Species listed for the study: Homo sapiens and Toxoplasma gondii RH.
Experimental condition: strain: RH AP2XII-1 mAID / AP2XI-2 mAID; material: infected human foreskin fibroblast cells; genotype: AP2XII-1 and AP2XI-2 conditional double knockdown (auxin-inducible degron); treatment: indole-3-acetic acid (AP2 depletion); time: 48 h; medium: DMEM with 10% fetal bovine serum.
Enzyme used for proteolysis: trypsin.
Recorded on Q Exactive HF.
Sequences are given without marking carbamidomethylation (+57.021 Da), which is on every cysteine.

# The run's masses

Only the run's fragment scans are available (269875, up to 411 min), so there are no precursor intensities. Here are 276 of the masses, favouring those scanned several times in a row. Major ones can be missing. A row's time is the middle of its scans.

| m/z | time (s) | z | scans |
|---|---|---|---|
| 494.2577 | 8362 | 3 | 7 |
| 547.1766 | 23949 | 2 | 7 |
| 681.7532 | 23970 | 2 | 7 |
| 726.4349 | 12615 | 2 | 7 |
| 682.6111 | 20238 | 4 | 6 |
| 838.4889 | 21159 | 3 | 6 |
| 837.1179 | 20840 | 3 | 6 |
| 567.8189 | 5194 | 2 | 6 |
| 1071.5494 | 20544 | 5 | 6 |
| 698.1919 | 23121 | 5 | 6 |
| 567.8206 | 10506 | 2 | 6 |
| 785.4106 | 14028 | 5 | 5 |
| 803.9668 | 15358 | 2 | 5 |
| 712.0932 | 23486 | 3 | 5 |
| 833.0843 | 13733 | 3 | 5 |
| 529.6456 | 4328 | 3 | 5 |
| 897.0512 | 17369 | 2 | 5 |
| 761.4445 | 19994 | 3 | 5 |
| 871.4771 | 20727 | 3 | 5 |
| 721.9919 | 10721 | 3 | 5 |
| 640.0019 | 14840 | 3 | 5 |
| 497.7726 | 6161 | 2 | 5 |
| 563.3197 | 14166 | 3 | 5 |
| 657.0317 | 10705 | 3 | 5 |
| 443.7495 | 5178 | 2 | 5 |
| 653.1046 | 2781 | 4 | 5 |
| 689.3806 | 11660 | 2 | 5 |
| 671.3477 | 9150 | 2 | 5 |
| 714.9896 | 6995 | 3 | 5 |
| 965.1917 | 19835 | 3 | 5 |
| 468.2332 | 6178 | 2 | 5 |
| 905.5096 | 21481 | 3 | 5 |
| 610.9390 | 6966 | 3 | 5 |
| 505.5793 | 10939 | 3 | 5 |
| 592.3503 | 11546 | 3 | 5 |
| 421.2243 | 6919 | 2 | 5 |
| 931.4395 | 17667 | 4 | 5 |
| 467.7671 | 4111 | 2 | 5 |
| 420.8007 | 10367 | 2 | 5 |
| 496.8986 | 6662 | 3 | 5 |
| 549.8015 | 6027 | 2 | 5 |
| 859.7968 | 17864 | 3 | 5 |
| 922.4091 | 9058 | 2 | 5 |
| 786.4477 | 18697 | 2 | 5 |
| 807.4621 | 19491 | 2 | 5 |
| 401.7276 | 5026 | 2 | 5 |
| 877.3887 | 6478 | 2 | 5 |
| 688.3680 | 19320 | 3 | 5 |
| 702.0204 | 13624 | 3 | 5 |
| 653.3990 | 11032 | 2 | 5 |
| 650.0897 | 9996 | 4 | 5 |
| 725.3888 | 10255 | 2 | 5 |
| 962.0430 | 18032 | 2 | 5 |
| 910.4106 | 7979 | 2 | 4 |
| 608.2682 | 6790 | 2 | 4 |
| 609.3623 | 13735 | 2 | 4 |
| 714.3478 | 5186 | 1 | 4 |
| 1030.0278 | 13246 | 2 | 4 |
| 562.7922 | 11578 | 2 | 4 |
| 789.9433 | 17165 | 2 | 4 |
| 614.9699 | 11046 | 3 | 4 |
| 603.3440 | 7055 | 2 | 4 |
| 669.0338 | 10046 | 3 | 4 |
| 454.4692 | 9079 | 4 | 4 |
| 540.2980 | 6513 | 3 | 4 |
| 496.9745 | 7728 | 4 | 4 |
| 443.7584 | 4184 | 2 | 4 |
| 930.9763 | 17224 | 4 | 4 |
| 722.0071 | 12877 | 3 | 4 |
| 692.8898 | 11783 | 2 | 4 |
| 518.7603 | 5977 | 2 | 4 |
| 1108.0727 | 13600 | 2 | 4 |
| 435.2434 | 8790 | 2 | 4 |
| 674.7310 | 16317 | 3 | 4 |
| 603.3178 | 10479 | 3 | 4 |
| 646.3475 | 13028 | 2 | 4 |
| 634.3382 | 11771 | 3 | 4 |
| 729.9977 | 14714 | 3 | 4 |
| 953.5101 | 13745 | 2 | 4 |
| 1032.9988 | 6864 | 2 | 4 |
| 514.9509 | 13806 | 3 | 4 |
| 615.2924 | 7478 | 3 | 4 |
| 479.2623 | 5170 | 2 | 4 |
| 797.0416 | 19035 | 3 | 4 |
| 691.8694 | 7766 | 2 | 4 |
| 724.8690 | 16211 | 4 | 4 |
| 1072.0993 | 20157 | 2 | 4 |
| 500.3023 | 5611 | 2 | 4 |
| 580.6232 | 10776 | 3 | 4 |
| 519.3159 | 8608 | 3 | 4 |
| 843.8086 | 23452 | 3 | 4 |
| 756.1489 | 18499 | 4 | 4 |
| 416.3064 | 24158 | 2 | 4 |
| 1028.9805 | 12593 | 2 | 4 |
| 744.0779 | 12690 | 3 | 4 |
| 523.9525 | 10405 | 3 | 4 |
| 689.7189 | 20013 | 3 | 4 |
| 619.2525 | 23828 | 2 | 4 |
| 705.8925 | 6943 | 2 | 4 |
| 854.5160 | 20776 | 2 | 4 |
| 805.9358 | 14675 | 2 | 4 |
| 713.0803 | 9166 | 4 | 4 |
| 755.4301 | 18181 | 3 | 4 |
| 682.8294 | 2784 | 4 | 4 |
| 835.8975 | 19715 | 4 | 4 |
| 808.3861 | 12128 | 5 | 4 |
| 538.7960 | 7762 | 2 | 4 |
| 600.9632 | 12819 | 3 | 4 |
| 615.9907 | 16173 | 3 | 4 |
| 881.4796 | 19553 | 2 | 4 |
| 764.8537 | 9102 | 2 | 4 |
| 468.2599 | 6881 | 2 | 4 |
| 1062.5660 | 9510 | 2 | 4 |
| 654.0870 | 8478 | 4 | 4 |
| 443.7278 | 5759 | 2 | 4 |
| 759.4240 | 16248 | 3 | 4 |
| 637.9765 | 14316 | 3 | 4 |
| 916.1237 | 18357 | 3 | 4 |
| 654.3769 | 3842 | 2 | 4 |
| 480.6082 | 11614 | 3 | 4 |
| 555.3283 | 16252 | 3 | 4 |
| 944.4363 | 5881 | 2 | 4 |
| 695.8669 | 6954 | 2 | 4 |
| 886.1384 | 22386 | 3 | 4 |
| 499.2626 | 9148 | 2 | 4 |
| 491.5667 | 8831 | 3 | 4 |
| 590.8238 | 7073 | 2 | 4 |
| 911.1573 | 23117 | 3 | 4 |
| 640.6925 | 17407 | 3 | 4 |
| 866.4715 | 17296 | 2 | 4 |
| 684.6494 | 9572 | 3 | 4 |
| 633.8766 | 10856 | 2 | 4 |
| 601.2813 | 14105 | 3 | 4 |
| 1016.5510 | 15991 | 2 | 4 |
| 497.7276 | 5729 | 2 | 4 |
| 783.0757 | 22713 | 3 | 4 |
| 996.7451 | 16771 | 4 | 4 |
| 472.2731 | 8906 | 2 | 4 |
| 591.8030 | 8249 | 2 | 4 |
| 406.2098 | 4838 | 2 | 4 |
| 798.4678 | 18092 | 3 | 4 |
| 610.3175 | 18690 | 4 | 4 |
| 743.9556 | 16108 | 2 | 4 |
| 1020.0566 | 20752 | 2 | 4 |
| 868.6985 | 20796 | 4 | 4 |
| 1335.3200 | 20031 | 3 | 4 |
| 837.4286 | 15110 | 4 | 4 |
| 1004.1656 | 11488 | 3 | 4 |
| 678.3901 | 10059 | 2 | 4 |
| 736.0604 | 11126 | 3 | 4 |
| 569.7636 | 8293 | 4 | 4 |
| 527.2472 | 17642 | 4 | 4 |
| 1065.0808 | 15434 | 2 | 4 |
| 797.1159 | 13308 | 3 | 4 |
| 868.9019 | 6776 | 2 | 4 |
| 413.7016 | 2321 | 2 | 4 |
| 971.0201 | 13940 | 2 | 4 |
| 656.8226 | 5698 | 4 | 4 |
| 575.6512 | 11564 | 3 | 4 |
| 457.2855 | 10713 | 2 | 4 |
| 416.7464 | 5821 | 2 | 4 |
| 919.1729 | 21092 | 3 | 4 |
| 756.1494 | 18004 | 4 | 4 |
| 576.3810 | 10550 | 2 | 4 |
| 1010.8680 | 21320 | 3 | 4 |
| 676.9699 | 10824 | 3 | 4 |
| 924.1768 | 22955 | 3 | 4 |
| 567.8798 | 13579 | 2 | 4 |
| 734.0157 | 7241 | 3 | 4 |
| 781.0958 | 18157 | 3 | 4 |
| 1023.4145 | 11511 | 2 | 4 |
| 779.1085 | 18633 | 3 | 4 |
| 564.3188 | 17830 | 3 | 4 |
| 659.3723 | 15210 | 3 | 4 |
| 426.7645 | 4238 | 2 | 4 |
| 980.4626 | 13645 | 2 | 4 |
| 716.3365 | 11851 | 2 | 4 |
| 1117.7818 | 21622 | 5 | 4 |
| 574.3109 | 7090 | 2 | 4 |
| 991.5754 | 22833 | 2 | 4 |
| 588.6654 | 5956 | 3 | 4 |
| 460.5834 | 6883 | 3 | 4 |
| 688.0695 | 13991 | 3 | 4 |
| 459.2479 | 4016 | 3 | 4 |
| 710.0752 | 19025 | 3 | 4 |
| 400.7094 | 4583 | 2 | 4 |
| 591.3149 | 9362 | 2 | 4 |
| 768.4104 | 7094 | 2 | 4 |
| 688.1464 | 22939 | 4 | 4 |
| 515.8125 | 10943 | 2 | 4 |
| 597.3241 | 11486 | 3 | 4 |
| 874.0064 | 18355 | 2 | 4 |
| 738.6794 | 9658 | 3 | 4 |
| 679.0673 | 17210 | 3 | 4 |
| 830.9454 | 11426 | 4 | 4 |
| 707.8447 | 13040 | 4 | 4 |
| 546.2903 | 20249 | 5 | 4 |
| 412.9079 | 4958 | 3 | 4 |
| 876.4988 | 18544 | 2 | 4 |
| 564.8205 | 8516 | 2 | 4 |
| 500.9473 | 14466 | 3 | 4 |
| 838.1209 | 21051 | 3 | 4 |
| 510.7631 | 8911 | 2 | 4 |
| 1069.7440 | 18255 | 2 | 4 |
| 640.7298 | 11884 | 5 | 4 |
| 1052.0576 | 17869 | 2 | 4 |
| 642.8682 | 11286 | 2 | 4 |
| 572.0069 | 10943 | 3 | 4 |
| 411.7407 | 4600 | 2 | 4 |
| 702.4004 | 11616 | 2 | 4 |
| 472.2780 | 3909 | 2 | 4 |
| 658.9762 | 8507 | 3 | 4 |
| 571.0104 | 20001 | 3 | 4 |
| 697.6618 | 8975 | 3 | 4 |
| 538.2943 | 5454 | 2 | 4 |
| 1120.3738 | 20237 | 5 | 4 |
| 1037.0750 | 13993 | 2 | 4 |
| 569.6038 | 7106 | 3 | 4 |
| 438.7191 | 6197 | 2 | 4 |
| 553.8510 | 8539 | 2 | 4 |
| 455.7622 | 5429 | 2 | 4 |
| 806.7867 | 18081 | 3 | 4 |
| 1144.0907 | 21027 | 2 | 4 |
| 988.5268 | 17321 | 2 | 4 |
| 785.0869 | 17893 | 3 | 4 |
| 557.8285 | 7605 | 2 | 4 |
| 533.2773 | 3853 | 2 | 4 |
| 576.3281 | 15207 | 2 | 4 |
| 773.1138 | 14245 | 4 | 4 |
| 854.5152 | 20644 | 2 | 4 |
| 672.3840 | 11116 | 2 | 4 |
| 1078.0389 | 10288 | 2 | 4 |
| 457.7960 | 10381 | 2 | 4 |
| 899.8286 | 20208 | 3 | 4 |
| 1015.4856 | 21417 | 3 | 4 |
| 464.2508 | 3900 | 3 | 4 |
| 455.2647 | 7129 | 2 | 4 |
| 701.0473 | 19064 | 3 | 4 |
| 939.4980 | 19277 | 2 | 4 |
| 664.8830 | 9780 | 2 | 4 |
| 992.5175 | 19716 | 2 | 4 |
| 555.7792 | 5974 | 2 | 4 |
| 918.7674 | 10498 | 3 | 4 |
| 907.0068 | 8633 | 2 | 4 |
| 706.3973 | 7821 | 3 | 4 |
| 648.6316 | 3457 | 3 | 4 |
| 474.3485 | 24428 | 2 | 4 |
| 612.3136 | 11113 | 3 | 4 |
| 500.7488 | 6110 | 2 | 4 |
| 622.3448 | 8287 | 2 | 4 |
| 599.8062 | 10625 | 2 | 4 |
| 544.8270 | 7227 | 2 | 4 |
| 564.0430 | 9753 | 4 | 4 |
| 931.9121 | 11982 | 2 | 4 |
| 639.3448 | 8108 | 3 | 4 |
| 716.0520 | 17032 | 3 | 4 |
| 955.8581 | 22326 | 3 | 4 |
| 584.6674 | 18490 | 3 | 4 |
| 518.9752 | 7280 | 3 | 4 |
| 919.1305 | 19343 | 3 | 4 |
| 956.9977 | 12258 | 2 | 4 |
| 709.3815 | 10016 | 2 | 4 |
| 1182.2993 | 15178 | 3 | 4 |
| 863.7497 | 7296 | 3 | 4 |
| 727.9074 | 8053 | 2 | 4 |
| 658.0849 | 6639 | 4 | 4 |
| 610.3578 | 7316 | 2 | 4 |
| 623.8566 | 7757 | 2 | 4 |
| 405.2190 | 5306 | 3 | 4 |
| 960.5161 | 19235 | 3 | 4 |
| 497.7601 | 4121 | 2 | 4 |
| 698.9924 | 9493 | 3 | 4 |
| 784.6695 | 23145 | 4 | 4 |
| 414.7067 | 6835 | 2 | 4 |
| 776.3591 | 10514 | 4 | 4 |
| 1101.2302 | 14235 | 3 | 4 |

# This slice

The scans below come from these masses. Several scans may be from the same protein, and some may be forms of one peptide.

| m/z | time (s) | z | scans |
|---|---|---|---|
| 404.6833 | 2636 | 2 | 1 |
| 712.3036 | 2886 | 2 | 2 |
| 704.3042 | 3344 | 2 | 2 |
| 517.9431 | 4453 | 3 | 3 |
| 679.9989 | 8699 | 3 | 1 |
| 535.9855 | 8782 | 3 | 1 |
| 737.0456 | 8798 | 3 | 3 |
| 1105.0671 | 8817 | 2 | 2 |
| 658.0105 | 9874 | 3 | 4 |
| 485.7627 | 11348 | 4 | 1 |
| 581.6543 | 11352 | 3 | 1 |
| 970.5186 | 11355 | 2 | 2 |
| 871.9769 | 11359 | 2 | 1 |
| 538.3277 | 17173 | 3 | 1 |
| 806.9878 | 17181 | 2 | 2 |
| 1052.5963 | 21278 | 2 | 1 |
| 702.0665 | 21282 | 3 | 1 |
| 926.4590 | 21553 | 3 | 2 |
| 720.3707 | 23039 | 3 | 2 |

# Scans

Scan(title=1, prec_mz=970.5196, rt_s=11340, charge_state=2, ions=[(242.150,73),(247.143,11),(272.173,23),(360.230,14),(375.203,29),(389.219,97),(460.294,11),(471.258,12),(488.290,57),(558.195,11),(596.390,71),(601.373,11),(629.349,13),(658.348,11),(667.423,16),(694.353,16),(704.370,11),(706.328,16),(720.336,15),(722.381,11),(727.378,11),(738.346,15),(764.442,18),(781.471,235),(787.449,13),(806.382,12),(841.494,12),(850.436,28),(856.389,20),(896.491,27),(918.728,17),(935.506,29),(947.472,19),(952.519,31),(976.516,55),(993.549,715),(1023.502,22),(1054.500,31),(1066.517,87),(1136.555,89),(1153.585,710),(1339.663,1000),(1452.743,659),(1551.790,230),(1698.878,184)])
Interpretation: IQFVLWCPDNAPVKPR (confidence 99%)
Protein: Actin depolymerizing factor ADF (ADF, O15902, Toxoplasma gondii)
Peak assignments: 272.173 [y2 +PR]; 596.390 [y5 +PVK]; 667.423 [y6 +A]; 781.471 [y7 +N]; 896.491 [y8 +D]; 993.549 [y9 +P]; 1153.585 [y10 +C]; 1339.663 [y11 +W]; 1452.743 [y12 +L]; 1551.790 [y13 +V]; 1698.878 [y14 +F]; 242.150 [b2 +IQ]; 389.219 [b3 +F]; 488.290 [b4 +V]; 601.373 [b5 +L]; 787.449 [b6 +W]; 947.472 [b7 +C]; 764.442 [y7-NH3]; 976.516 [y9-NH3]; 1136.555 [y10-NH3]; 471.258 [b4-NH3]; 460.294 [a4]; 247.143 [FV internal]; 360.230 [FVL internal]; 375.203 [QFV internal]

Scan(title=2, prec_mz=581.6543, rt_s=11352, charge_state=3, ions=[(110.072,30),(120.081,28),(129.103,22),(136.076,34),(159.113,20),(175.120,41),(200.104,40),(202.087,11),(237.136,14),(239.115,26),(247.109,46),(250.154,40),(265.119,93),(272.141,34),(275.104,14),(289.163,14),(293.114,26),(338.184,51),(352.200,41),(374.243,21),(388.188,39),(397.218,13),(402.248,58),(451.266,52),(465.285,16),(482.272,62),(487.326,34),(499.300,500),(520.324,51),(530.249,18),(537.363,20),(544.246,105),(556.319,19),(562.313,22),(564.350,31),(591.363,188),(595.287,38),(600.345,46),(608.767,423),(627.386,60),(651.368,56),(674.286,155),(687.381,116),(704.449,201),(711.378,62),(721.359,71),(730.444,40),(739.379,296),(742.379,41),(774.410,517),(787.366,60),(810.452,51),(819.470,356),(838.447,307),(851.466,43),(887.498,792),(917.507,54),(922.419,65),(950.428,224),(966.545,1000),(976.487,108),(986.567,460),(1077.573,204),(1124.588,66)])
Interpretation: EYLLTHVLSSTPLNR (confidence 99%)
Protein: HAD hydrolase, family IIA protein (TGRH88_021310, A0A7J6KEI5, Toxoplasma gondii)
Peak assignments: 175.120 [y1 +R]; 289.163 [y2 +N]; 402.248 [y3 +L]; 499.300 [y4 +P]; 250.154 [y4++]; 600.345 [y5 +T]; 687.381 [y6 +S]; 774.410 [y7 +S]; 887.498 [y8 +L]; 986.567 [y9 +V]; 562.313 [y10++ +H]; 293.114 [b2 +EY]; 482.272 [y4-NH3]; 275.104 [b2-H2O]; 388.188 [b3-H2O]; 739.379 [b6-H2O]; 838.447 [b7-H2O]; 265.119 [a2]; 237.136 [HV internal]; 239.115 [TH internal]; 338.184 [THV internal]; 352.200 [LTH internal]; 451.266 [LTHV internal]; 465.285 [LLTH internal]; 110.072 [immonium H]; 136.076 [immonium Y]

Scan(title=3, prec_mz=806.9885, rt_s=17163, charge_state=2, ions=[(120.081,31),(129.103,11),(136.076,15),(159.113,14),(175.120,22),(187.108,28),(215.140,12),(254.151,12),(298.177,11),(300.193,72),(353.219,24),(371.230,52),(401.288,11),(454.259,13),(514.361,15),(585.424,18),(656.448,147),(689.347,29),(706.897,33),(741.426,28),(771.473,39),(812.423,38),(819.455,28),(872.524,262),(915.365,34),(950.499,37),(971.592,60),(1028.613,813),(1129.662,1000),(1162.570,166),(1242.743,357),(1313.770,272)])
Interpretation: SVLALTGVTDAALLLR (confidence 99%)
Protein: HAD hydrolase, family IIA protein (TGRH88_021310, A0A7J6KEI5, Toxoplasma gondii)
Peak assignments: 175.120 [y1 +R]; 401.288 [y3 +LL]; 656.448 [y6 +AAL]; 771.473 [y7 +D]; 872.524 [y8 +T]; 971.592 [y9 +V]; 1028.613 [y10 +G]; 1129.662 [y11 +T]; 1242.743 [y12 +L]; 187.108 [b2 +SV]; 300.193 [b3 +L]; 371.230 [b4 +A]; 353.219 [b4-H2O]; 159.113 [a2]; 215.140 [LT internal]

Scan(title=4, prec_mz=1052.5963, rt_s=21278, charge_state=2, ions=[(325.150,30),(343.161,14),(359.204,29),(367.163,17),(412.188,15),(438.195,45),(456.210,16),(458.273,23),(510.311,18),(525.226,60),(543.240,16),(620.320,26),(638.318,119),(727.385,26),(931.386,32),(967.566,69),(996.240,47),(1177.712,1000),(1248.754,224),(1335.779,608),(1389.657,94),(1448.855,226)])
Interpretation: (+42.01)-ASPSASLLSAPLPWLIVPSR (confidence 90%)
Protein: HAD hydrolase, family IIA protein (TGRH88_021310, A0A7J6KEI5, Toxoplasma gondii)
Peak assignments: 359.204 [y3 +PSR]; 458.273 [y4 +V]; 967.566 [y8]; 1177.712 [y10 +PL]; 1248.754 [y11 +A]; 1335.779 [y12 +S]; 1448.855 [y13 +L]; 456.210 [b5]; 543.240 [b6 +S]; 367.163 [b4-H2O]; 438.195 [b5-H2O]; 525.226 [b6-H2O]; 638.318 [b7-H2O]; 343.161 [SPSA internal]; 510.311 [LPWL internal]

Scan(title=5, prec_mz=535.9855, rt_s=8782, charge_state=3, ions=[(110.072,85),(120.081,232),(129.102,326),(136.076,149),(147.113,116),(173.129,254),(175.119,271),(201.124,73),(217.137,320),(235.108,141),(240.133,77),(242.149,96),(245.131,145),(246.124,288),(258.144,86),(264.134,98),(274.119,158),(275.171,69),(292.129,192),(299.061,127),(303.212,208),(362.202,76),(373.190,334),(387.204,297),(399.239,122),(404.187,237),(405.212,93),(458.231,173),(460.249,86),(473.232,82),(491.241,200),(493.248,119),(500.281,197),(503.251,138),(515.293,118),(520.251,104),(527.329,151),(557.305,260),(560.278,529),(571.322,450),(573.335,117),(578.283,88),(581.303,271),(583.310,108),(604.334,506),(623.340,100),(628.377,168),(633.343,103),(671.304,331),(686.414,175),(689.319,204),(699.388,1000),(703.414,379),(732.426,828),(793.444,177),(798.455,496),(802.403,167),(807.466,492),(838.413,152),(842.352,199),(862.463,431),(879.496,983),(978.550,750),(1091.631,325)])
Interpretation: TVKWIVFKIENTK (confidence 99%)
Protein: Actin depolymerizing factor ADF (ADF, O15902, Toxoplasma gondii)
Peak assignments: 147.113 [y1 +K]; 362.202 [y3 +NT]; 491.241 [y4 +E]; 246.124 [y4++]; 604.334 [y5 +I]; 732.426 [y6 +K]; 879.496 [y7 +F]; 978.550 [y8 +V]; 1091.631 [y9 +I]; 703.414 [y11++ +KW]; 201.124 [b2 +TV]; 515.293 [b4 +KW]; 628.377 [b5 +I]; 129.102 [y1-H2O]; 473.232 [y4-H2O]; 862.463 [y7-NH3]; 173.129 [a2]; 399.239 [WIV internal]; 527.329 [VKWI internal]; 120.081 [immonium F]

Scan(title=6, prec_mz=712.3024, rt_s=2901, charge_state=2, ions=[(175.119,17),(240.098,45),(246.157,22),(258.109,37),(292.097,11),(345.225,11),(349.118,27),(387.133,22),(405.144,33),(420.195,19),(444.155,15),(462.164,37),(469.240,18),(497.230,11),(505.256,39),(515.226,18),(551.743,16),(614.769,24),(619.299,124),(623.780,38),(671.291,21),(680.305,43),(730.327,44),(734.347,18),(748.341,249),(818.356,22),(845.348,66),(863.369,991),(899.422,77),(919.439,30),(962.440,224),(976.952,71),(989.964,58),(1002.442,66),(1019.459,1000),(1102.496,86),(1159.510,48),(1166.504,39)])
Interpretation: (+42.01)-ASGM(+15.99)GVDENCVAR (confidence 99%)
Protein: Actin depolymerizing factor ADF (ADF, O15902, Toxoplasma gondii)
Peak assignments: 175.119 [y1 +R]; 246.157 [y2 +A]; 345.225 [y3 +V]; 505.256 [y4 +C]; 619.299 [y5 +N]; 748.341 [y6 +E]; 863.369 [y7 +D]; 962.440 [y8 +V]; 1019.459 [y9 +G]; 1166.504 [y10 +M(+15.99)]; 258.109 [b3 +(+42.01)-ASG]; 405.144 [b4 +M(+15.99)]; 462.164 [b5 +G]; 730.327 [y6-H2O]; 1002.442 [y9-NH3]; 1102.496 [y10-CH4SO]; 240.098 [b3-H2O]; 387.133 [b4-H2O]; 444.155 [b5-H2O]; 680.305 [p-CH4SO++]; 292.097 [SGM(+15.99) internal]; 349.118 [SGM(+15.99)G internal]

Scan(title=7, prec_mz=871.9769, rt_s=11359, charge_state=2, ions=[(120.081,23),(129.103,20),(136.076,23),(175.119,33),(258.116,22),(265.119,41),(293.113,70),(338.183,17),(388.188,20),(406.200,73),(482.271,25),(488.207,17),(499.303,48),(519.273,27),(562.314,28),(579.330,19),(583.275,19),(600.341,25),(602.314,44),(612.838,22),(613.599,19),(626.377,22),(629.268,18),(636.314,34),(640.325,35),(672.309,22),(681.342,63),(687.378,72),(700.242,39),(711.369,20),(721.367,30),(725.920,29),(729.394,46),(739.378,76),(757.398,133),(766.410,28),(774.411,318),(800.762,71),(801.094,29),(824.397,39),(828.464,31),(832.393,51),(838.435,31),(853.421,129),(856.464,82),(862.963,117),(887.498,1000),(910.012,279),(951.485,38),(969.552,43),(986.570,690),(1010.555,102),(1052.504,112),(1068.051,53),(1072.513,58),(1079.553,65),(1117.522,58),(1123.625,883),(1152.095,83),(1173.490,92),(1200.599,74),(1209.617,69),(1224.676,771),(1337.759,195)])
The same neutral mass as scan 2, at another charge and at about the same time. Shared peaks include scan 2's y1, y4, y5, y6, y7, y8, y9 and y10++.
Interpretation: EYLLTHVLSSTPLNR (confidence 99%)
Protein: HAD hydrolase, family IIA protein (TGRH88_021310, A0A7J6KEI5, Toxoplasma gondii)
Peak assignments: 175.119 [y1 +R]; 499.303 [y4 +PLN]; 600.341 [y5 +T]; 687.378 [y6 +S]; 774.411 [y7 +S]; 887.498 [y8 +L]; 986.570 [y9 +V]; 1123.625 [y10 +H]; 562.314 [y10++]; 1224.676 [y11 +T]; 612.838 [y11++]; 1337.759 [y12 +L]; 725.920 [y13++ +L]; 293.113 [b2 +EY]; 406.200 [b3 +L]; 519.273 [b4 +L]; 757.398 [b6 +TH]; 856.464 [b7 +V]; 969.552 [b8 +L]; 482.271 [y4-NH3]; 388.188 [b3-H2O]; 602.314 [b5-H2O]; 739.378 [b6-H2O]; 838.435 [b7-H2O]; 265.119 [a2]; 729.394 [a6]; 828.464 [a7]; 862.963 [p-H2O++]; 338.183 [THV internal]; 136.076 [immonium Y]

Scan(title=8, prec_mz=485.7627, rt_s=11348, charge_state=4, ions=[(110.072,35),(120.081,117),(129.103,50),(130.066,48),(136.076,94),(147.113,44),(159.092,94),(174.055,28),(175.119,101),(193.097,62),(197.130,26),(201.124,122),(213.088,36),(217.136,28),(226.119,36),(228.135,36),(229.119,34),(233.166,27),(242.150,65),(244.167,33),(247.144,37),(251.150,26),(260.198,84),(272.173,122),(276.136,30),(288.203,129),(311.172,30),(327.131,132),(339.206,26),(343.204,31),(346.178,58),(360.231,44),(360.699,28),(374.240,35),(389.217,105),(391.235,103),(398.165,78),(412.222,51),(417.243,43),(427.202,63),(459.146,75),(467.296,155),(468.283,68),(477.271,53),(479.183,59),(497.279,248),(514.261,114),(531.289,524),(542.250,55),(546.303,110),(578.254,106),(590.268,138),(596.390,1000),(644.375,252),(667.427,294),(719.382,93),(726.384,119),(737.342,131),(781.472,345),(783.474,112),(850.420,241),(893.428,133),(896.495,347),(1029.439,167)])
Same neutral mass as scan 1, at another charge and at about the same time. Shared peaks include that scan's b2, b3, y2, y5, y6, y7 and y8.
Interpretation: IQFVLWCPDNAPVKPR (confidence 99%)
Protein: Actin depolymerizing factor ADF (ADF, O15902, Toxoplasma gondii)
Peak assignments: 175.119 [y1 +R]; 272.173 [y2 +P]; 596.390 [y5 +PVK]; 667.427 [y6 +A]; 781.472 [y7 +N]; 391.235 [y7++]; 896.495 [y8 +D]; 497.279 [y9++ +P]; 242.150 [b2 +IQ]; 389.217 [b3 +F]; 197.130 [PV internal]; 213.088 [PD internal]; 247.144 [FV internal]; 276.136 [QF internal]; 327.131 [PDN internal]; 360.231 [FVL internal]; 398.165 [PDNA internal]; 120.081 [immonium F]; 159.092 [immonium W]
Probable co-eluting peptide: DIINM(+15.99)LFYHDR, 3+, precursor 484.90. Ions: 229.119 [b2]; 427.202 [y3]; 590.268 [y4]; 737.342 [y5]; 850.420 [y6]

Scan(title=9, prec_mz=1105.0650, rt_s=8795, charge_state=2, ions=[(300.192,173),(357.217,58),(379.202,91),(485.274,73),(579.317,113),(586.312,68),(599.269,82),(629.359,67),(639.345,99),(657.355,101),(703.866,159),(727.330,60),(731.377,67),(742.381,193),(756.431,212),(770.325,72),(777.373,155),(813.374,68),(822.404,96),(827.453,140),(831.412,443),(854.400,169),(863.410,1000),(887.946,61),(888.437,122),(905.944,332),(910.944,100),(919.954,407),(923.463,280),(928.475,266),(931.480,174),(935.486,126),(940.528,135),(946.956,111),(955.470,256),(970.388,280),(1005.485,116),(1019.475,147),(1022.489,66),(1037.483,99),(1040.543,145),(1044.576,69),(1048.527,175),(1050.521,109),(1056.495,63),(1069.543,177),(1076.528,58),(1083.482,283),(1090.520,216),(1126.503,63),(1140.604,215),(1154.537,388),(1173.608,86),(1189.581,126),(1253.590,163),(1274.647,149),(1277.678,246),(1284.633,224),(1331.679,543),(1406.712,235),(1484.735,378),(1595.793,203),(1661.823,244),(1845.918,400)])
Interpretation: KLDGATAVALEAHEM(+15.99)GDLAPLA (confidence 99%)
Protein: Actin depolymerizing factor ADF (ADF, O15902, Toxoplasma gondii)
Peak assignments: 300.192 [y3 +PLA]; 357.217 [b3 +KLD]; 485.274 [b5 +GA]; 586.312 [b6 +T]; 657.355 [b7 +A]; 756.431 [b8 +V]; 827.453 [b9 +A]; 940.528 [b10 +L]; 1140.604 [b12 +EA]; 1277.678 [b13 +H]; 639.345 [b13++]; 1406.712 [b14 +E]; 703.866 [b14++]; 777.373 [b15++ +M(+15.99)]; 863.410 [b17++ +GD]; 919.954 [b18++ +L]; 955.470 [b19++ +A]; 1076.528 [y11-CH4SO]; 854.400 [b17-H2O++]; 910.944 [b18-H2O++]; 946.956 [b19-NH3++]; 629.359 [a7]

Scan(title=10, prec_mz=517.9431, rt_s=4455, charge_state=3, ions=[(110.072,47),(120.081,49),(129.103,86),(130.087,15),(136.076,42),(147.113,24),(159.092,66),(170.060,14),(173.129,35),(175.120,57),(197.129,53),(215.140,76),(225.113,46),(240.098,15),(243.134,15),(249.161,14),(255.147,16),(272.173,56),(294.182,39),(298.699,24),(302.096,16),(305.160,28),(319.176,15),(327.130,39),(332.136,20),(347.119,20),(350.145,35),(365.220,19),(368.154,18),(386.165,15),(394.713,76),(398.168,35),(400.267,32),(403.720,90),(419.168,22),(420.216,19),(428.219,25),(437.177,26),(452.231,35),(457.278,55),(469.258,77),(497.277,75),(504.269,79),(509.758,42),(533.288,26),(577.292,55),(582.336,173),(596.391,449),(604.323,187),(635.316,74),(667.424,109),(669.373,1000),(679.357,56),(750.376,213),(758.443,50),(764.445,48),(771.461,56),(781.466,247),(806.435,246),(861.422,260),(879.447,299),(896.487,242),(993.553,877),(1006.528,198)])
Against scan 8, this peptide measures about 388.21 Da lighter. Recurring here: scan 8's y1, y2, y5, y6, y7, y8 and y9++.
Interpretation: VLWCPDNAPVKPR (confidence 99%)
Protein: Actin depolymerizing factor ADF (ADF, O15902, Toxoplasma gondii)
Peak assignments: 175.120 [y1 +R]; 272.173 [y2 +P]; 400.267 [y3 +K]; 596.391 [y5 +PV]; 298.699 [y5++]; 667.424 [y6 +A]; 781.466 [y7 +N]; 896.487 [y8 +D]; 993.553 [y9 +P]; 497.277 [y9++]; 577.292 [y10++ +C]; 255.147 [y2-NH3]; 764.445 [y7-NH3]; 327.130 [PDN internal]; 398.168 [PDNA internal]; 159.092 [immonium W]

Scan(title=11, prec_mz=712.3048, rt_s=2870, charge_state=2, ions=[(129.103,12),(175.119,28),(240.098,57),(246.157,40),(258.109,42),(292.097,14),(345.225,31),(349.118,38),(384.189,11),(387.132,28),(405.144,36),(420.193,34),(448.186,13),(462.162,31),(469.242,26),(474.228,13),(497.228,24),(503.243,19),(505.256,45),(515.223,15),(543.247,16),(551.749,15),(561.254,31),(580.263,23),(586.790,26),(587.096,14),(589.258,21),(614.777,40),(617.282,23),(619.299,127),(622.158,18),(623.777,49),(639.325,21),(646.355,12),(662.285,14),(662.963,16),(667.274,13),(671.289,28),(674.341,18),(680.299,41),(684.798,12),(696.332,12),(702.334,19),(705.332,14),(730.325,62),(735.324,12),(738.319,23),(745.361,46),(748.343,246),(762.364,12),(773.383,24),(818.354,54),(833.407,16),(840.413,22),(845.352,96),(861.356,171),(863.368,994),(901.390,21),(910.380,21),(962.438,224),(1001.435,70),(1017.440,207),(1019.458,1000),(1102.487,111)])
Same precursor as scan 6. Recurring here: scan 6's y2, y3, y4, y5, y6, y7, y8 and y9.
Interpretation: (+42.01)-ASGM(+15.99)GVDENCVAR (confidence 99%)
Protein: Actin depolymerizing factor ADF (ADF, O15902, Toxoplasma gondii)
Peak assignments: 175.119 [y1 +R]; 246.157 [y2 +A]; 345.225 [y3 +V]; 505.256 [y4 +C]; 619.299 [y5 +N]; 748.343 [y6 +E]; 863.368 [y7 +D]; 962.438 [y8 +V]; 1019.458 [y9 +G]; 258.109 [b3 +(+42.01)-ASG]; 405.144 [b4 +M(+15.99)]; 462.162 [b5 +G]; 730.325 [y6-H2O]; 845.352 [y7-H2O]; 240.098 [b3-H2O]; 387.132 [b4-H2O]; 680.299 [p-CH4SO++]; 292.097 [SGM(+15.99) internal]; 349.118 [SGM(+15.99)G internal]

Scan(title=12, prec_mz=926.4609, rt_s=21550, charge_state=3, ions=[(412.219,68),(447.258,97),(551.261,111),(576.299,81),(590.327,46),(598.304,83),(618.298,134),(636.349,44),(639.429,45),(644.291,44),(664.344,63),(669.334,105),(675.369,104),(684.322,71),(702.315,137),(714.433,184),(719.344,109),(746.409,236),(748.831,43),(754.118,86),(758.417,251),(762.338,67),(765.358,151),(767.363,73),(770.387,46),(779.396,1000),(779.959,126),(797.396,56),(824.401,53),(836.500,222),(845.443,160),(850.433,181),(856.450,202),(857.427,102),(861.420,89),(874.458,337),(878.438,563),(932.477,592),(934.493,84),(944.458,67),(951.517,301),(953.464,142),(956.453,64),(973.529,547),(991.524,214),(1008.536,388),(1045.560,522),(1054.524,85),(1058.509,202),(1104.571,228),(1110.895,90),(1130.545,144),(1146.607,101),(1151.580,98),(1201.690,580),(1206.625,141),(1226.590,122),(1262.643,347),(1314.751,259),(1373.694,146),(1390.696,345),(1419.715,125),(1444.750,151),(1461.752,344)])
Interpretation: DALGNFTPSQVWAGAGTMVQAVEAATGK (confidence 90%)
Protein: HAD hydrolase, family IIA protein (TGRH88_021310, A0A7J6KEI5, Toxoplasma gondii)
Peak assignments: 447.258 [y5]; 576.299 [y6 +E]; 675.369 [y7 +V]; 746.409 [y8 +A]; 874.458 [y9 +Q]; 973.529 [y10 +V]; 1104.571 [y11 +M]; 1262.643 [y13 +GT]; 1390.696 [y15 +GA]; 1461.752 [y16 +A]; 824.401 [y17++ +W]; 618.298 [b6]; 719.344 [b7 +T]; 1130.545 [b11]; 856.450 [y9-H2O]; 857.427 [y9-NH3]; 1373.694 [y15-NH3]; 702.315 [b7-NH3]; 412.219 [PSQV internal]; 669.334 [PSQVWA internal]

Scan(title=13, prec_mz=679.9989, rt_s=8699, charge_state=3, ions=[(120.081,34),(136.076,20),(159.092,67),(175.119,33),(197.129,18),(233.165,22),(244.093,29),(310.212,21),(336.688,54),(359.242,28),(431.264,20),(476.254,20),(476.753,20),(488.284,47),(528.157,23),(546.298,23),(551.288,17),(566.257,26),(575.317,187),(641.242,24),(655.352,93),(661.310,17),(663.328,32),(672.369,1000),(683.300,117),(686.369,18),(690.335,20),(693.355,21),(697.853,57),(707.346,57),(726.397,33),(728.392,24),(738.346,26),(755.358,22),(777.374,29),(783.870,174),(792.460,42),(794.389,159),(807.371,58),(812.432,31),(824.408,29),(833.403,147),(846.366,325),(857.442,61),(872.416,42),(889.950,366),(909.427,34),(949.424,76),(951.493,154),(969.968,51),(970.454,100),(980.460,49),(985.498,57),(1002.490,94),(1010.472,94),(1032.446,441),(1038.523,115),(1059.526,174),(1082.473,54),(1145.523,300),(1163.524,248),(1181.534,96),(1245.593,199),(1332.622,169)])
Interpretation: VCLVGDRLDTDICFAQR (confidence 99%)
Protein: HAD hydrolase, family IIA protein (TGRH88_021310, A0A7J6KEI5, Toxoplasma gondii)
Peak assignments: 175.119 [y1 +R]; 794.389 [y6]; 909.427 [y7 +D]; 1010.472 [y8 +T]; 697.853 [y11++ +RLD]; 755.358 [y12++ +D]; 783.870 [y13++ +G]; 833.403 [y14++ +V]; 889.950 [y15++ +L]; 969.968 [y16++ +C]; 777.374 [y6-NH3]; 824.408 [y14-H2O++]; 120.081 [immonium F]
Probable co-eluting peptide: GADIVNHSWGGSWPSEALR, 3+, precursor 680.33. Ions: 244.093 [b3]; 359.242 [y3]; 488.284 [y4]; 575.317 [y5]; 672.369 [y6]; 707.346 [b7]; 980.460 [b9]; 1059.526 [y10]; 1181.534 [b12]

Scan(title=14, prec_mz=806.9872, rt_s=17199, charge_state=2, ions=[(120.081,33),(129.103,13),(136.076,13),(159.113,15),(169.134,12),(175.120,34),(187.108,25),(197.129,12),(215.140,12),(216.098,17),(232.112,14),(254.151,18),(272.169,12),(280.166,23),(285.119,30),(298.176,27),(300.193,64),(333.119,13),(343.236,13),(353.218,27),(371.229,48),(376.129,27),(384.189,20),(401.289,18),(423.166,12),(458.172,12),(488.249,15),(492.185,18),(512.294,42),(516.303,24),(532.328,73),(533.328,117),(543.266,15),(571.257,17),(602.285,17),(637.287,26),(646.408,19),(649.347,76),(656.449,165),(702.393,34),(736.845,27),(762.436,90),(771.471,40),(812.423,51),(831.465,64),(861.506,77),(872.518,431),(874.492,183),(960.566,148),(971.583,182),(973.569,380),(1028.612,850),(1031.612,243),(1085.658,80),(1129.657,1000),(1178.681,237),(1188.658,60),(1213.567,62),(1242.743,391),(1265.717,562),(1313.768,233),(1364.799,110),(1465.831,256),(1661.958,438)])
Same precursor as scan 3. Recurring here: that scan's y3, y6, y7, y8, y9, y10, y11 and y12.
Interpretation: SVLALTGVTDAALLLR (confidence 99%)
Protein: HAD hydrolase, family IIA protein (TGRH88_021310, A0A7J6KEI5, Toxoplasma gondii)
Peak assignments: 175.120 [y1 +R]; 401.289 [y3 +LL]; 656.449 [y6 +AAL]; 771.471 [y7 +D]; 872.518 [y8 +T]; 971.583 [y9 +V]; 1028.612 [y10 +G]; 1129.657 [y11 +T]; 1242.743 [y12 +L]; 1313.768 [y13 +A]; 187.108 [b2 +SV]; 300.193 [b3 +L]; 371.229 [b4 +A]; 353.218 [b4-H2O]; 159.113 [a2]; 343.236 [a4]; 197.129 [LT-H2O internal]; 215.140 [LT internal]
Probable co-eluting peptide: TNCVATLPVTVSFAVVLHHVTR, 3+, precursor 807.78. Ions: 216.098 [b2]; 376.129 [b3]; 512.294 [y4]; 762.436 [y6]; 861.506 [y7]; 1031.612 [y9]; 1178.681 [y10]; 1265.717 [y11]; 1465.831 [y13]; 1661.958 [y15]

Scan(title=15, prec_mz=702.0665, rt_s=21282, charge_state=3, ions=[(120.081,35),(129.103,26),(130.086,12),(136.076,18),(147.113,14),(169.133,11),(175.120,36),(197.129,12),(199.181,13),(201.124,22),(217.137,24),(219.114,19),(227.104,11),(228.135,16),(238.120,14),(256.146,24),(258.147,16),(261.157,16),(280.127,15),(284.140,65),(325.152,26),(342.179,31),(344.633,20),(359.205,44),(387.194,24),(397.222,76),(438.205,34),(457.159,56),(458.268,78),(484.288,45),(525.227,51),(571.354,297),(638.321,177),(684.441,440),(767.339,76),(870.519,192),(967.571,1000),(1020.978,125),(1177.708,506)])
The same neutral mass as scan 4, in a different charge state and at about the same time. Recurring here: that scan's y3, y4, y8 and y10.
Interpretation: (+42.01)-ASPSASLLSAPLPWLIVPSR (confidence 90%)
Protein: HAD hydrolase, family IIA protein (TGRH88_021310, A0A7J6KEI5, Toxoplasma gondii)
Peak assignments: 175.120 [y1 +R]; 359.205 [y3 +PS]; 458.268 [y4 +V]; 571.354 [y5 +I]; 684.441 [y6 +L]; 870.519 [y7 +W]; 967.571 [y8 +P]; 484.288 [y8++]; 1177.708 [y10 +PL]; 342.179 [y3-NH3]; 280.127 [b3-H2O]; 438.205 [b5-H2O]; 525.227 [b6-H2O]; 638.321 [b7-H2O]; 169.133 [VP-CO internal]; 197.129 [VP internal]; 201.124 [SL internal]; 256.146 [PW-CO internal]; 284.140 [PW internal]; 397.222 [LPW internal]

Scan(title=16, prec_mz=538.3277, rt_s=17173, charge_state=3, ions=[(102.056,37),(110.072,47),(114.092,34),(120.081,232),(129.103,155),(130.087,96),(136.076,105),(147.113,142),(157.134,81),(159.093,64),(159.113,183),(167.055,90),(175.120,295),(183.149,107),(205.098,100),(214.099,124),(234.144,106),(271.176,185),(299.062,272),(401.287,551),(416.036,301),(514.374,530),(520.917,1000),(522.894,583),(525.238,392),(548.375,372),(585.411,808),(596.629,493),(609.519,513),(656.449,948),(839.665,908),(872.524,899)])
Same neutral mass as scan 3, at another charge and at about the same time. Recurring here: that scan's y1, y3, y6 and y8.
Interpretation: SVLALTGVTDAALLLR (confidence 90%)
Protein: HAD hydrolase, family IIA protein (TGRH88_021310, A0A7J6KEI5, Toxoplasma gondii)
Peak assignments: 175.120 [y1 +R]; 401.287 [y3 +LL]; 514.374 [y4 +L]; 585.411 [y5 +A]; 656.449 [y6 +A]; 872.524 [y8 +TD]; 271.176 [y2-NH3]; 159.113 [a2]

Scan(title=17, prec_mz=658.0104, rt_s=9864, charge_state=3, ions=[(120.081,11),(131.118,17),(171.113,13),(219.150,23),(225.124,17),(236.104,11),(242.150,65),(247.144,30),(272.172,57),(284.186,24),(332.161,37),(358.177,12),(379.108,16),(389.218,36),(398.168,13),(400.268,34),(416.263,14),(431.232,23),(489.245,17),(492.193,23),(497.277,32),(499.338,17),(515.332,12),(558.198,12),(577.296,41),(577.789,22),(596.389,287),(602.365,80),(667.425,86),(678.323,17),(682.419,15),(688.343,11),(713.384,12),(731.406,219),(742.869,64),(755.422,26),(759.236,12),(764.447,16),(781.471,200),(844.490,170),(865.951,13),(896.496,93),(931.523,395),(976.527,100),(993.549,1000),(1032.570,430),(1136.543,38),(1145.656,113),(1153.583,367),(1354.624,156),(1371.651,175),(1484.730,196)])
Compared with scan 1, the neutral mass is about 31.98 Da heavier. Recurring here: that scan's b3, y2, y5, y6, y7, y8, y9 and y10. Shifted by that mass: that scan's y11 to 1371.651, y12 to 1484.730.
Interpretation: IQFVLW(+31.99)CPDNAPVKPR (confidence 90%)
Protein: Actin depolymerizing factor ADF (ADF, O15902, Toxoplasma gondii)
Peak assignments: 272.172 [y2 +PR]; 400.268 [y3 +K]; 499.338 [y4 +V]; 596.389 [y5 +P]; 667.425 [y6 +A]; 781.471 [y7 +N]; 896.496 [y8 +D]; 993.549 [y9 +P]; 497.277 [y9++]; 1153.583 [y10 +C]; 577.296 [y10++]; 1371.651 [y11 +W(+31.99)]; 1484.730 [y12 +L]; 742.869 [y12++]; 242.150 [b2 +IQ]; 389.218 [b3 +F]; 764.447 [y7-NH3]; 976.527 [y9-NH3]; 1136.543 [y10-NH3]; 1354.624 [y11-NH3]; 225.124 [b2-NH3]; 219.150 [FV-CO internal]; 247.144 [FV internal]; 332.161 [LW(+31.99) internal]; 379.108 [W(+31.99)C internal]; 398.168 [PDNA internal]; 431.232 [VLW(+31.99) internal]; 492.193 [LW(+31.99)C internal]; 120.081 [immonium F]

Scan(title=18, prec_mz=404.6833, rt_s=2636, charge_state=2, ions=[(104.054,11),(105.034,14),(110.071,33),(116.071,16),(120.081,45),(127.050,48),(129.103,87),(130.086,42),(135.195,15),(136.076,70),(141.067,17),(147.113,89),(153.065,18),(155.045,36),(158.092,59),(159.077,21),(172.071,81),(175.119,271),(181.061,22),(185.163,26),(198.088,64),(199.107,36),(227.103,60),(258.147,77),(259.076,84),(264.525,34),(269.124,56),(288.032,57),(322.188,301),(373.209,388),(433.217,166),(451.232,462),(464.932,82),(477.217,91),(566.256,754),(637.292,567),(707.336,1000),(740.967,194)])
Interpretation: GNADEFR (confidence 99%)
Protein: Actin depolymerizing factor ADF (ADF, O15902, Toxoplasma gondii)
Peak assignments: 175.119 [y1 +R]; 322.188 [y2 +F]; 451.232 [y3 +E]; 566.256 [y4 +D]; 637.292 [y5 +A]; 172.071 [b2 +GN]; 158.092 [y1-NH3]; 433.217 [y3-H2O]; 155.045 [b2-NH3]; 120.081 [immonium F]

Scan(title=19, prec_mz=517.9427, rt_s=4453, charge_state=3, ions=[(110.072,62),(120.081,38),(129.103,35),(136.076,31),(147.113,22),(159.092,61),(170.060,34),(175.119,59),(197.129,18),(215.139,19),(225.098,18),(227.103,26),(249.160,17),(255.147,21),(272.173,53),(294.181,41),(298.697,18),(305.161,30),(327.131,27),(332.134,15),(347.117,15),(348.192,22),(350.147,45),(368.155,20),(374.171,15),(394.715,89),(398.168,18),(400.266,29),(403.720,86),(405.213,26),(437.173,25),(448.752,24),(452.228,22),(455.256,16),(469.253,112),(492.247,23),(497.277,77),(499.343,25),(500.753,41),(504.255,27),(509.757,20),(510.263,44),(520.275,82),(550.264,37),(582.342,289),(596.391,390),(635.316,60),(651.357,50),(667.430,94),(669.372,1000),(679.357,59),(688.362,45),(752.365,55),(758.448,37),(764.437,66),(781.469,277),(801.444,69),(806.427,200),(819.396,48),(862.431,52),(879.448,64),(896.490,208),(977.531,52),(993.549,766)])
Same precursor as scan 10 and at about the same time. The peaks in common include scan 10's y3, y5, y5++, y6, y7, y8, y9 and y9++.
Interpretation: VLWCPDNAPVKPR (confidence 99%)
Protein: Actin depolymerizing factor ADF (ADF, O15902, Toxoplasma gondii)
Peak assignments: 175.119 [y1 +R]; 272.173 [y2 +P]; 400.266 [y3 +K]; 499.343 [y4 +V]; 596.391 [y5 +P]; 298.697 [y5++]; 667.430 [y6 +A]; 781.469 [y7 +N]; 896.490 [y8 +D]; 448.752 [y8++]; 993.549 [y9 +P]; 497.277 [y9++]; 255.147 [y2-NH3]; 764.437 [y7-NH3]; 327.131 [PDN internal]; 398.168 [PDNA internal]; 159.092 [immonium W]

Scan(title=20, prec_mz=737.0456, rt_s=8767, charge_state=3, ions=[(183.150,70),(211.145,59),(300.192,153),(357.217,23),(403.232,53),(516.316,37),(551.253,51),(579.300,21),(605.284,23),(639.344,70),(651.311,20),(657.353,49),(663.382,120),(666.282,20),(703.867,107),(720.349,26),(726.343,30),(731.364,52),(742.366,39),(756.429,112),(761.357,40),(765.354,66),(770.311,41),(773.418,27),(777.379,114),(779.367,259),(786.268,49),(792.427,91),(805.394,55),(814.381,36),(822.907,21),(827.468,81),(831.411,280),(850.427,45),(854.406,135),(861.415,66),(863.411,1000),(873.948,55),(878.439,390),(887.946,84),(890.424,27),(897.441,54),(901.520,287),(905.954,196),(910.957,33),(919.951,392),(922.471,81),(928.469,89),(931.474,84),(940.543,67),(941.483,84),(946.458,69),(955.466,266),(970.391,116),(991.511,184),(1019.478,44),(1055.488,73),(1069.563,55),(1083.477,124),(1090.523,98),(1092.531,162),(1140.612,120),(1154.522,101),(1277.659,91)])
The same neutral mass as scan 9, at another charge and at about the same time. Recurring here: scan 9's b13, b13++, b14++, b15++, b17++, b18++, b19++ and y3.
Interpretation: KLDGATAVALEAHEM(+15.99)GDLAPLA (confidence 99%)
Protein: Actin depolymerizing factor ADF (ADF, O15902, Toxoplasma gondii)
Peak assignments: 300.192 [y3 +PLA]; 357.217 [b3 +KLD]; 657.353 [b7]; 756.429 [b8 +V]; 827.468 [b9 +A]; 940.543 [b10 +L]; 1140.612 [b12 +EA]; 1277.659 [b13 +H]; 639.344 [b13++]; 703.867 [b14++ +E]; 777.379 [b15++ +M(+15.99)]; 863.411 [b17++ +GD]; 919.951 [b18++ +L]; 955.466 [b19++ +A]; 854.406 [b17-H2O++]; 910.957 [b18-H2O++]; 946.458 [b19-H2O++]; 731.364 [p-NH3+++]; 183.150 [PL-CO internal]; 211.145 [PL internal]
Probable co-eluting peptide: LGEHNIDVLEGNEQFINAAK, 3+, precursor 737.71. Ions: 403.232 [y4]; 516.316 [y5]; 551.253 [b5]; 663.382 [y6]; 779.367 [b7]; 878.439 [b8]

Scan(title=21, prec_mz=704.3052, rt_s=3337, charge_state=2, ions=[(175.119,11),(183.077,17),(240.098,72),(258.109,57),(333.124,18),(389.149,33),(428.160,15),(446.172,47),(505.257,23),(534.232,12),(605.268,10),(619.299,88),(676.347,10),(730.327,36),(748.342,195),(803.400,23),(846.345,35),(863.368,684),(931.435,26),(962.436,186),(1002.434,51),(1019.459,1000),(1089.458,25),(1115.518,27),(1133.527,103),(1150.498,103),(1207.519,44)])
Relative to scan 6, this peptide measures about 15.99 Da lighter. The peaks in common include that scan's b3, y1, y4, y5, y6, y7, y8 and y9. Shifted by that mass: scan 6's b4 to 389.149, b5 to 446.172, y10 to 1150.498.
Interpretation: (+42.01)-ASGMGVDENCVAR (confidence 99%)
Protein: Actin depolymerizing factor ADF (ADF, O15902, Toxoplasma gondii)
Peak assignments: 175.119 [y1 +R]; 505.257 [y4 +CVA]; 619.299 [y5 +N]; 748.342 [y6 +E]; 863.368 [y7 +D]; 962.436 [y8 +V]; 1019.459 [y9 +G]; 1150.498 [y10 +M]; 1207.519 [y11 +G]; 258.109 [b3 +(+42.01)-ASG]; 389.149 [b4 +M]; 446.172 [b5 +G]; 730.327 [y6-H2O]; 846.345 [y7-NH3]; 1002.434 [y9-NH3]; 183.077 [b2-H2O]; 240.098 [b3-H2O]; 428.160 [b5-H2O]; 333.124 [SGMG internal]

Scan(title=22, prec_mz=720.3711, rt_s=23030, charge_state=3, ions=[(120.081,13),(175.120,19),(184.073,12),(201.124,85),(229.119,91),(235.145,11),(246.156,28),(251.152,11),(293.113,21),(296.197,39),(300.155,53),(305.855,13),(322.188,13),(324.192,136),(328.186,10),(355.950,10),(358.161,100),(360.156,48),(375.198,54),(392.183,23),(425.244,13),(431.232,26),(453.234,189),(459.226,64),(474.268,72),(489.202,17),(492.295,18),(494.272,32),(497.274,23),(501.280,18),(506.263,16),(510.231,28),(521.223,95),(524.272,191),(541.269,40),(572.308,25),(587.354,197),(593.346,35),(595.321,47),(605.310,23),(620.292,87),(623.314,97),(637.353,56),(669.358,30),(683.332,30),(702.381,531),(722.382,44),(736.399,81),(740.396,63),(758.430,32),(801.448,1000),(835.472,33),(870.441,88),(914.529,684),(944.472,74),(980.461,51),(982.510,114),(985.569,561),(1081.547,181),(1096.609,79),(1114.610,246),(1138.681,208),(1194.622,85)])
Interpretation: DLEYVVPDFVIETAAHLVE (confidence 90%)
Protein: HAD hydrolase, family IIA protein (TGRH88_021310, A0A7J6KEI5, Toxoplasma gondii)
Peak assignments: 497.274 [y4]; 740.396 [y7 +TAA]; 982.510 [y9 +IE]; 229.119 [b2 +DL]; 358.161 [b3 +E]; 521.223 [b4 +Y]; 620.292 [b5 +V]; 722.382 [y7-H2O]; 201.124 [a2]; 120.081 [immonium F]

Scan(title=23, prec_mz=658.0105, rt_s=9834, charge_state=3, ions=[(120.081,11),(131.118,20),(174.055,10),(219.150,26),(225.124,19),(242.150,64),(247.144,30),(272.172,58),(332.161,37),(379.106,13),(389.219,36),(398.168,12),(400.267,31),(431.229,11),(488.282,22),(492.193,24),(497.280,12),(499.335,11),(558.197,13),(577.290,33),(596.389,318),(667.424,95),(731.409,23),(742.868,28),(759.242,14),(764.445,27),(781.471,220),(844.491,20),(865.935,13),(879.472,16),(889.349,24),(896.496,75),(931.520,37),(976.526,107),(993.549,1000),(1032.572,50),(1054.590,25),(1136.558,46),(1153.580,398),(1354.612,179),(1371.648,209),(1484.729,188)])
The same precursor as scan 17. Recurring here: scan 17's y8, y9, y9++, y10, y10++, y11, y12 and y12++.
Interpretation: IQFVLW(+31.99)CPDNAPVKPR (confidence 90%)
Protein: Actin depolymerizing factor ADF (ADF, O15902, Toxoplasma gondii)
Peak assignments: 272.172 [y2 +PR]; 400.267 [y3 +K]; 499.335 [y4 +V]; 596.389 [y5 +P]; 667.424 [y6 +A]; 781.471 [y7 +N]; 896.496 [y8 +D]; 993.549 [y9 +P]; 497.280 [y9++]; 1153.580 [y10 +C]; 577.290 [y10++]; 1371.648 [y11 +W(+31.99)]; 1484.729 [y12 +L]; 742.868 [y12++]; 865.935 [y14++ +FV]; 242.150 [b2 +IQ]; 389.219 [b3 +F]; 488.282 [b4 +V]; 764.445 [y7-NH3]; 879.472 [y8-NH3]; 976.526 [y9-NH3]; 1136.558 [y10-NH3]; 1354.612 [y11-NH3]; 225.124 [b2-NH3]; 219.150 [FV-CO internal]; 247.144 [FV internal]; 332.161 [LW(+31.99) internal]; 379.106 [W(+31.99)C internal]; 398.168 [PDNA internal]; 431.229 [VLW(+31.99) internal]; 492.193 [LW(+31.99)C internal]; 120.081 [immonium F]

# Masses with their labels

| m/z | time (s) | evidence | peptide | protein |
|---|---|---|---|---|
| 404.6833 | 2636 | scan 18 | GNADEFR | ADF |
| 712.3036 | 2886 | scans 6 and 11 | (+42.01)-ASGM(+15.99)GVDENCVAR | ADF |
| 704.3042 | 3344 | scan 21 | (+42.01)-ASGMGVDENCVAR | ADF |
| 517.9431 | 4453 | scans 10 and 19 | VLWCPDNAPVKPR | ADF |
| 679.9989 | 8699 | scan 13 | VCLVGDRLDTDICFAQR | HAD hydrolase, family IIA protein (A0A7J6KEI5) |
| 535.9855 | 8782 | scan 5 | TVKWIVFKIENTK | ADF |
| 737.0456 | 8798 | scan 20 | KLDGATAVALEAHEM(+15.99)GDLAPLA | ADF |
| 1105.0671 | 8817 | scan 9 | KLDGATAVALEAHEM(+15.99)GDLAPLA | ADF |
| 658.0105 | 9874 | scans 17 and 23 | IQFVLW(+31.99)CPDNAPVKPR | ADF |
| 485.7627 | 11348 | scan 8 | IQFVLWCPDNAPVKPR | ADF |
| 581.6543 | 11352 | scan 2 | EYLLTHVLSSTPLNR | HAD hydrolase, family IIA protein (A0A7J6KEI5) |
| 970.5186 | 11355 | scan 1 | IQFVLWCPDNAPVKPR | ADF |
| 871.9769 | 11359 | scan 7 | EYLLTHVLSSTPLNR | HAD hydrolase, family IIA protein (A0A7J6KEI5) |
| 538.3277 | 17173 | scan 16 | SVLALTGVTDAALLLR | HAD hydrolase, family IIA protein (A0A7J6KEI5) |
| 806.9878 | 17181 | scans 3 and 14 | SVLALTGVTDAALLLR | HAD hydrolase, family IIA protein (A0A7J6KEI5) |
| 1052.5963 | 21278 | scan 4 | (+42.01)-ASPSASLLSAPLPWLIVPSR | HAD hydrolase, family IIA protein (A0A7J6KEI5) |
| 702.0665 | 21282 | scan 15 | (+42.01)-ASPSASLLSAPLPWLIVPSR | HAD hydrolase, family IIA protein (A0A7J6KEI5) |
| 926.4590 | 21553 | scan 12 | DALGNFTPSQVWAGAGTMVQAVEAATGK | HAD hydrolase, family IIA protein (A0A7J6KEI5) |
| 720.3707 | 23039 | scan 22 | DLEYVVPDFVIETAAHLVE | HAD hydrolase, family IIA protein (A0A7J6KEI5) |

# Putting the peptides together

- Scans 1, 5, 6, 8, 9, 10, 11, 17, 18, 19, 20, 21 and 23: 6 peptides of Actin depolymerizing factor ADF (ADF, O15902, Toxoplasma gondii). These scans cover residues 2-14, 23-35, 44-50, 69-84 and 97-118 of its 118 residues.
- Scans 2, 3, 4, 7, 12, 13, 14, 15, 16 and 22: 6 peptides of HAD hydrolase, family IIA protein (TGRH88_021310, A0A7J6KEI5, Toxoplasma gondii). These scans cover residues 270-289, 547-574, 588-619, 624-639 and 728-746 of its 746 residues.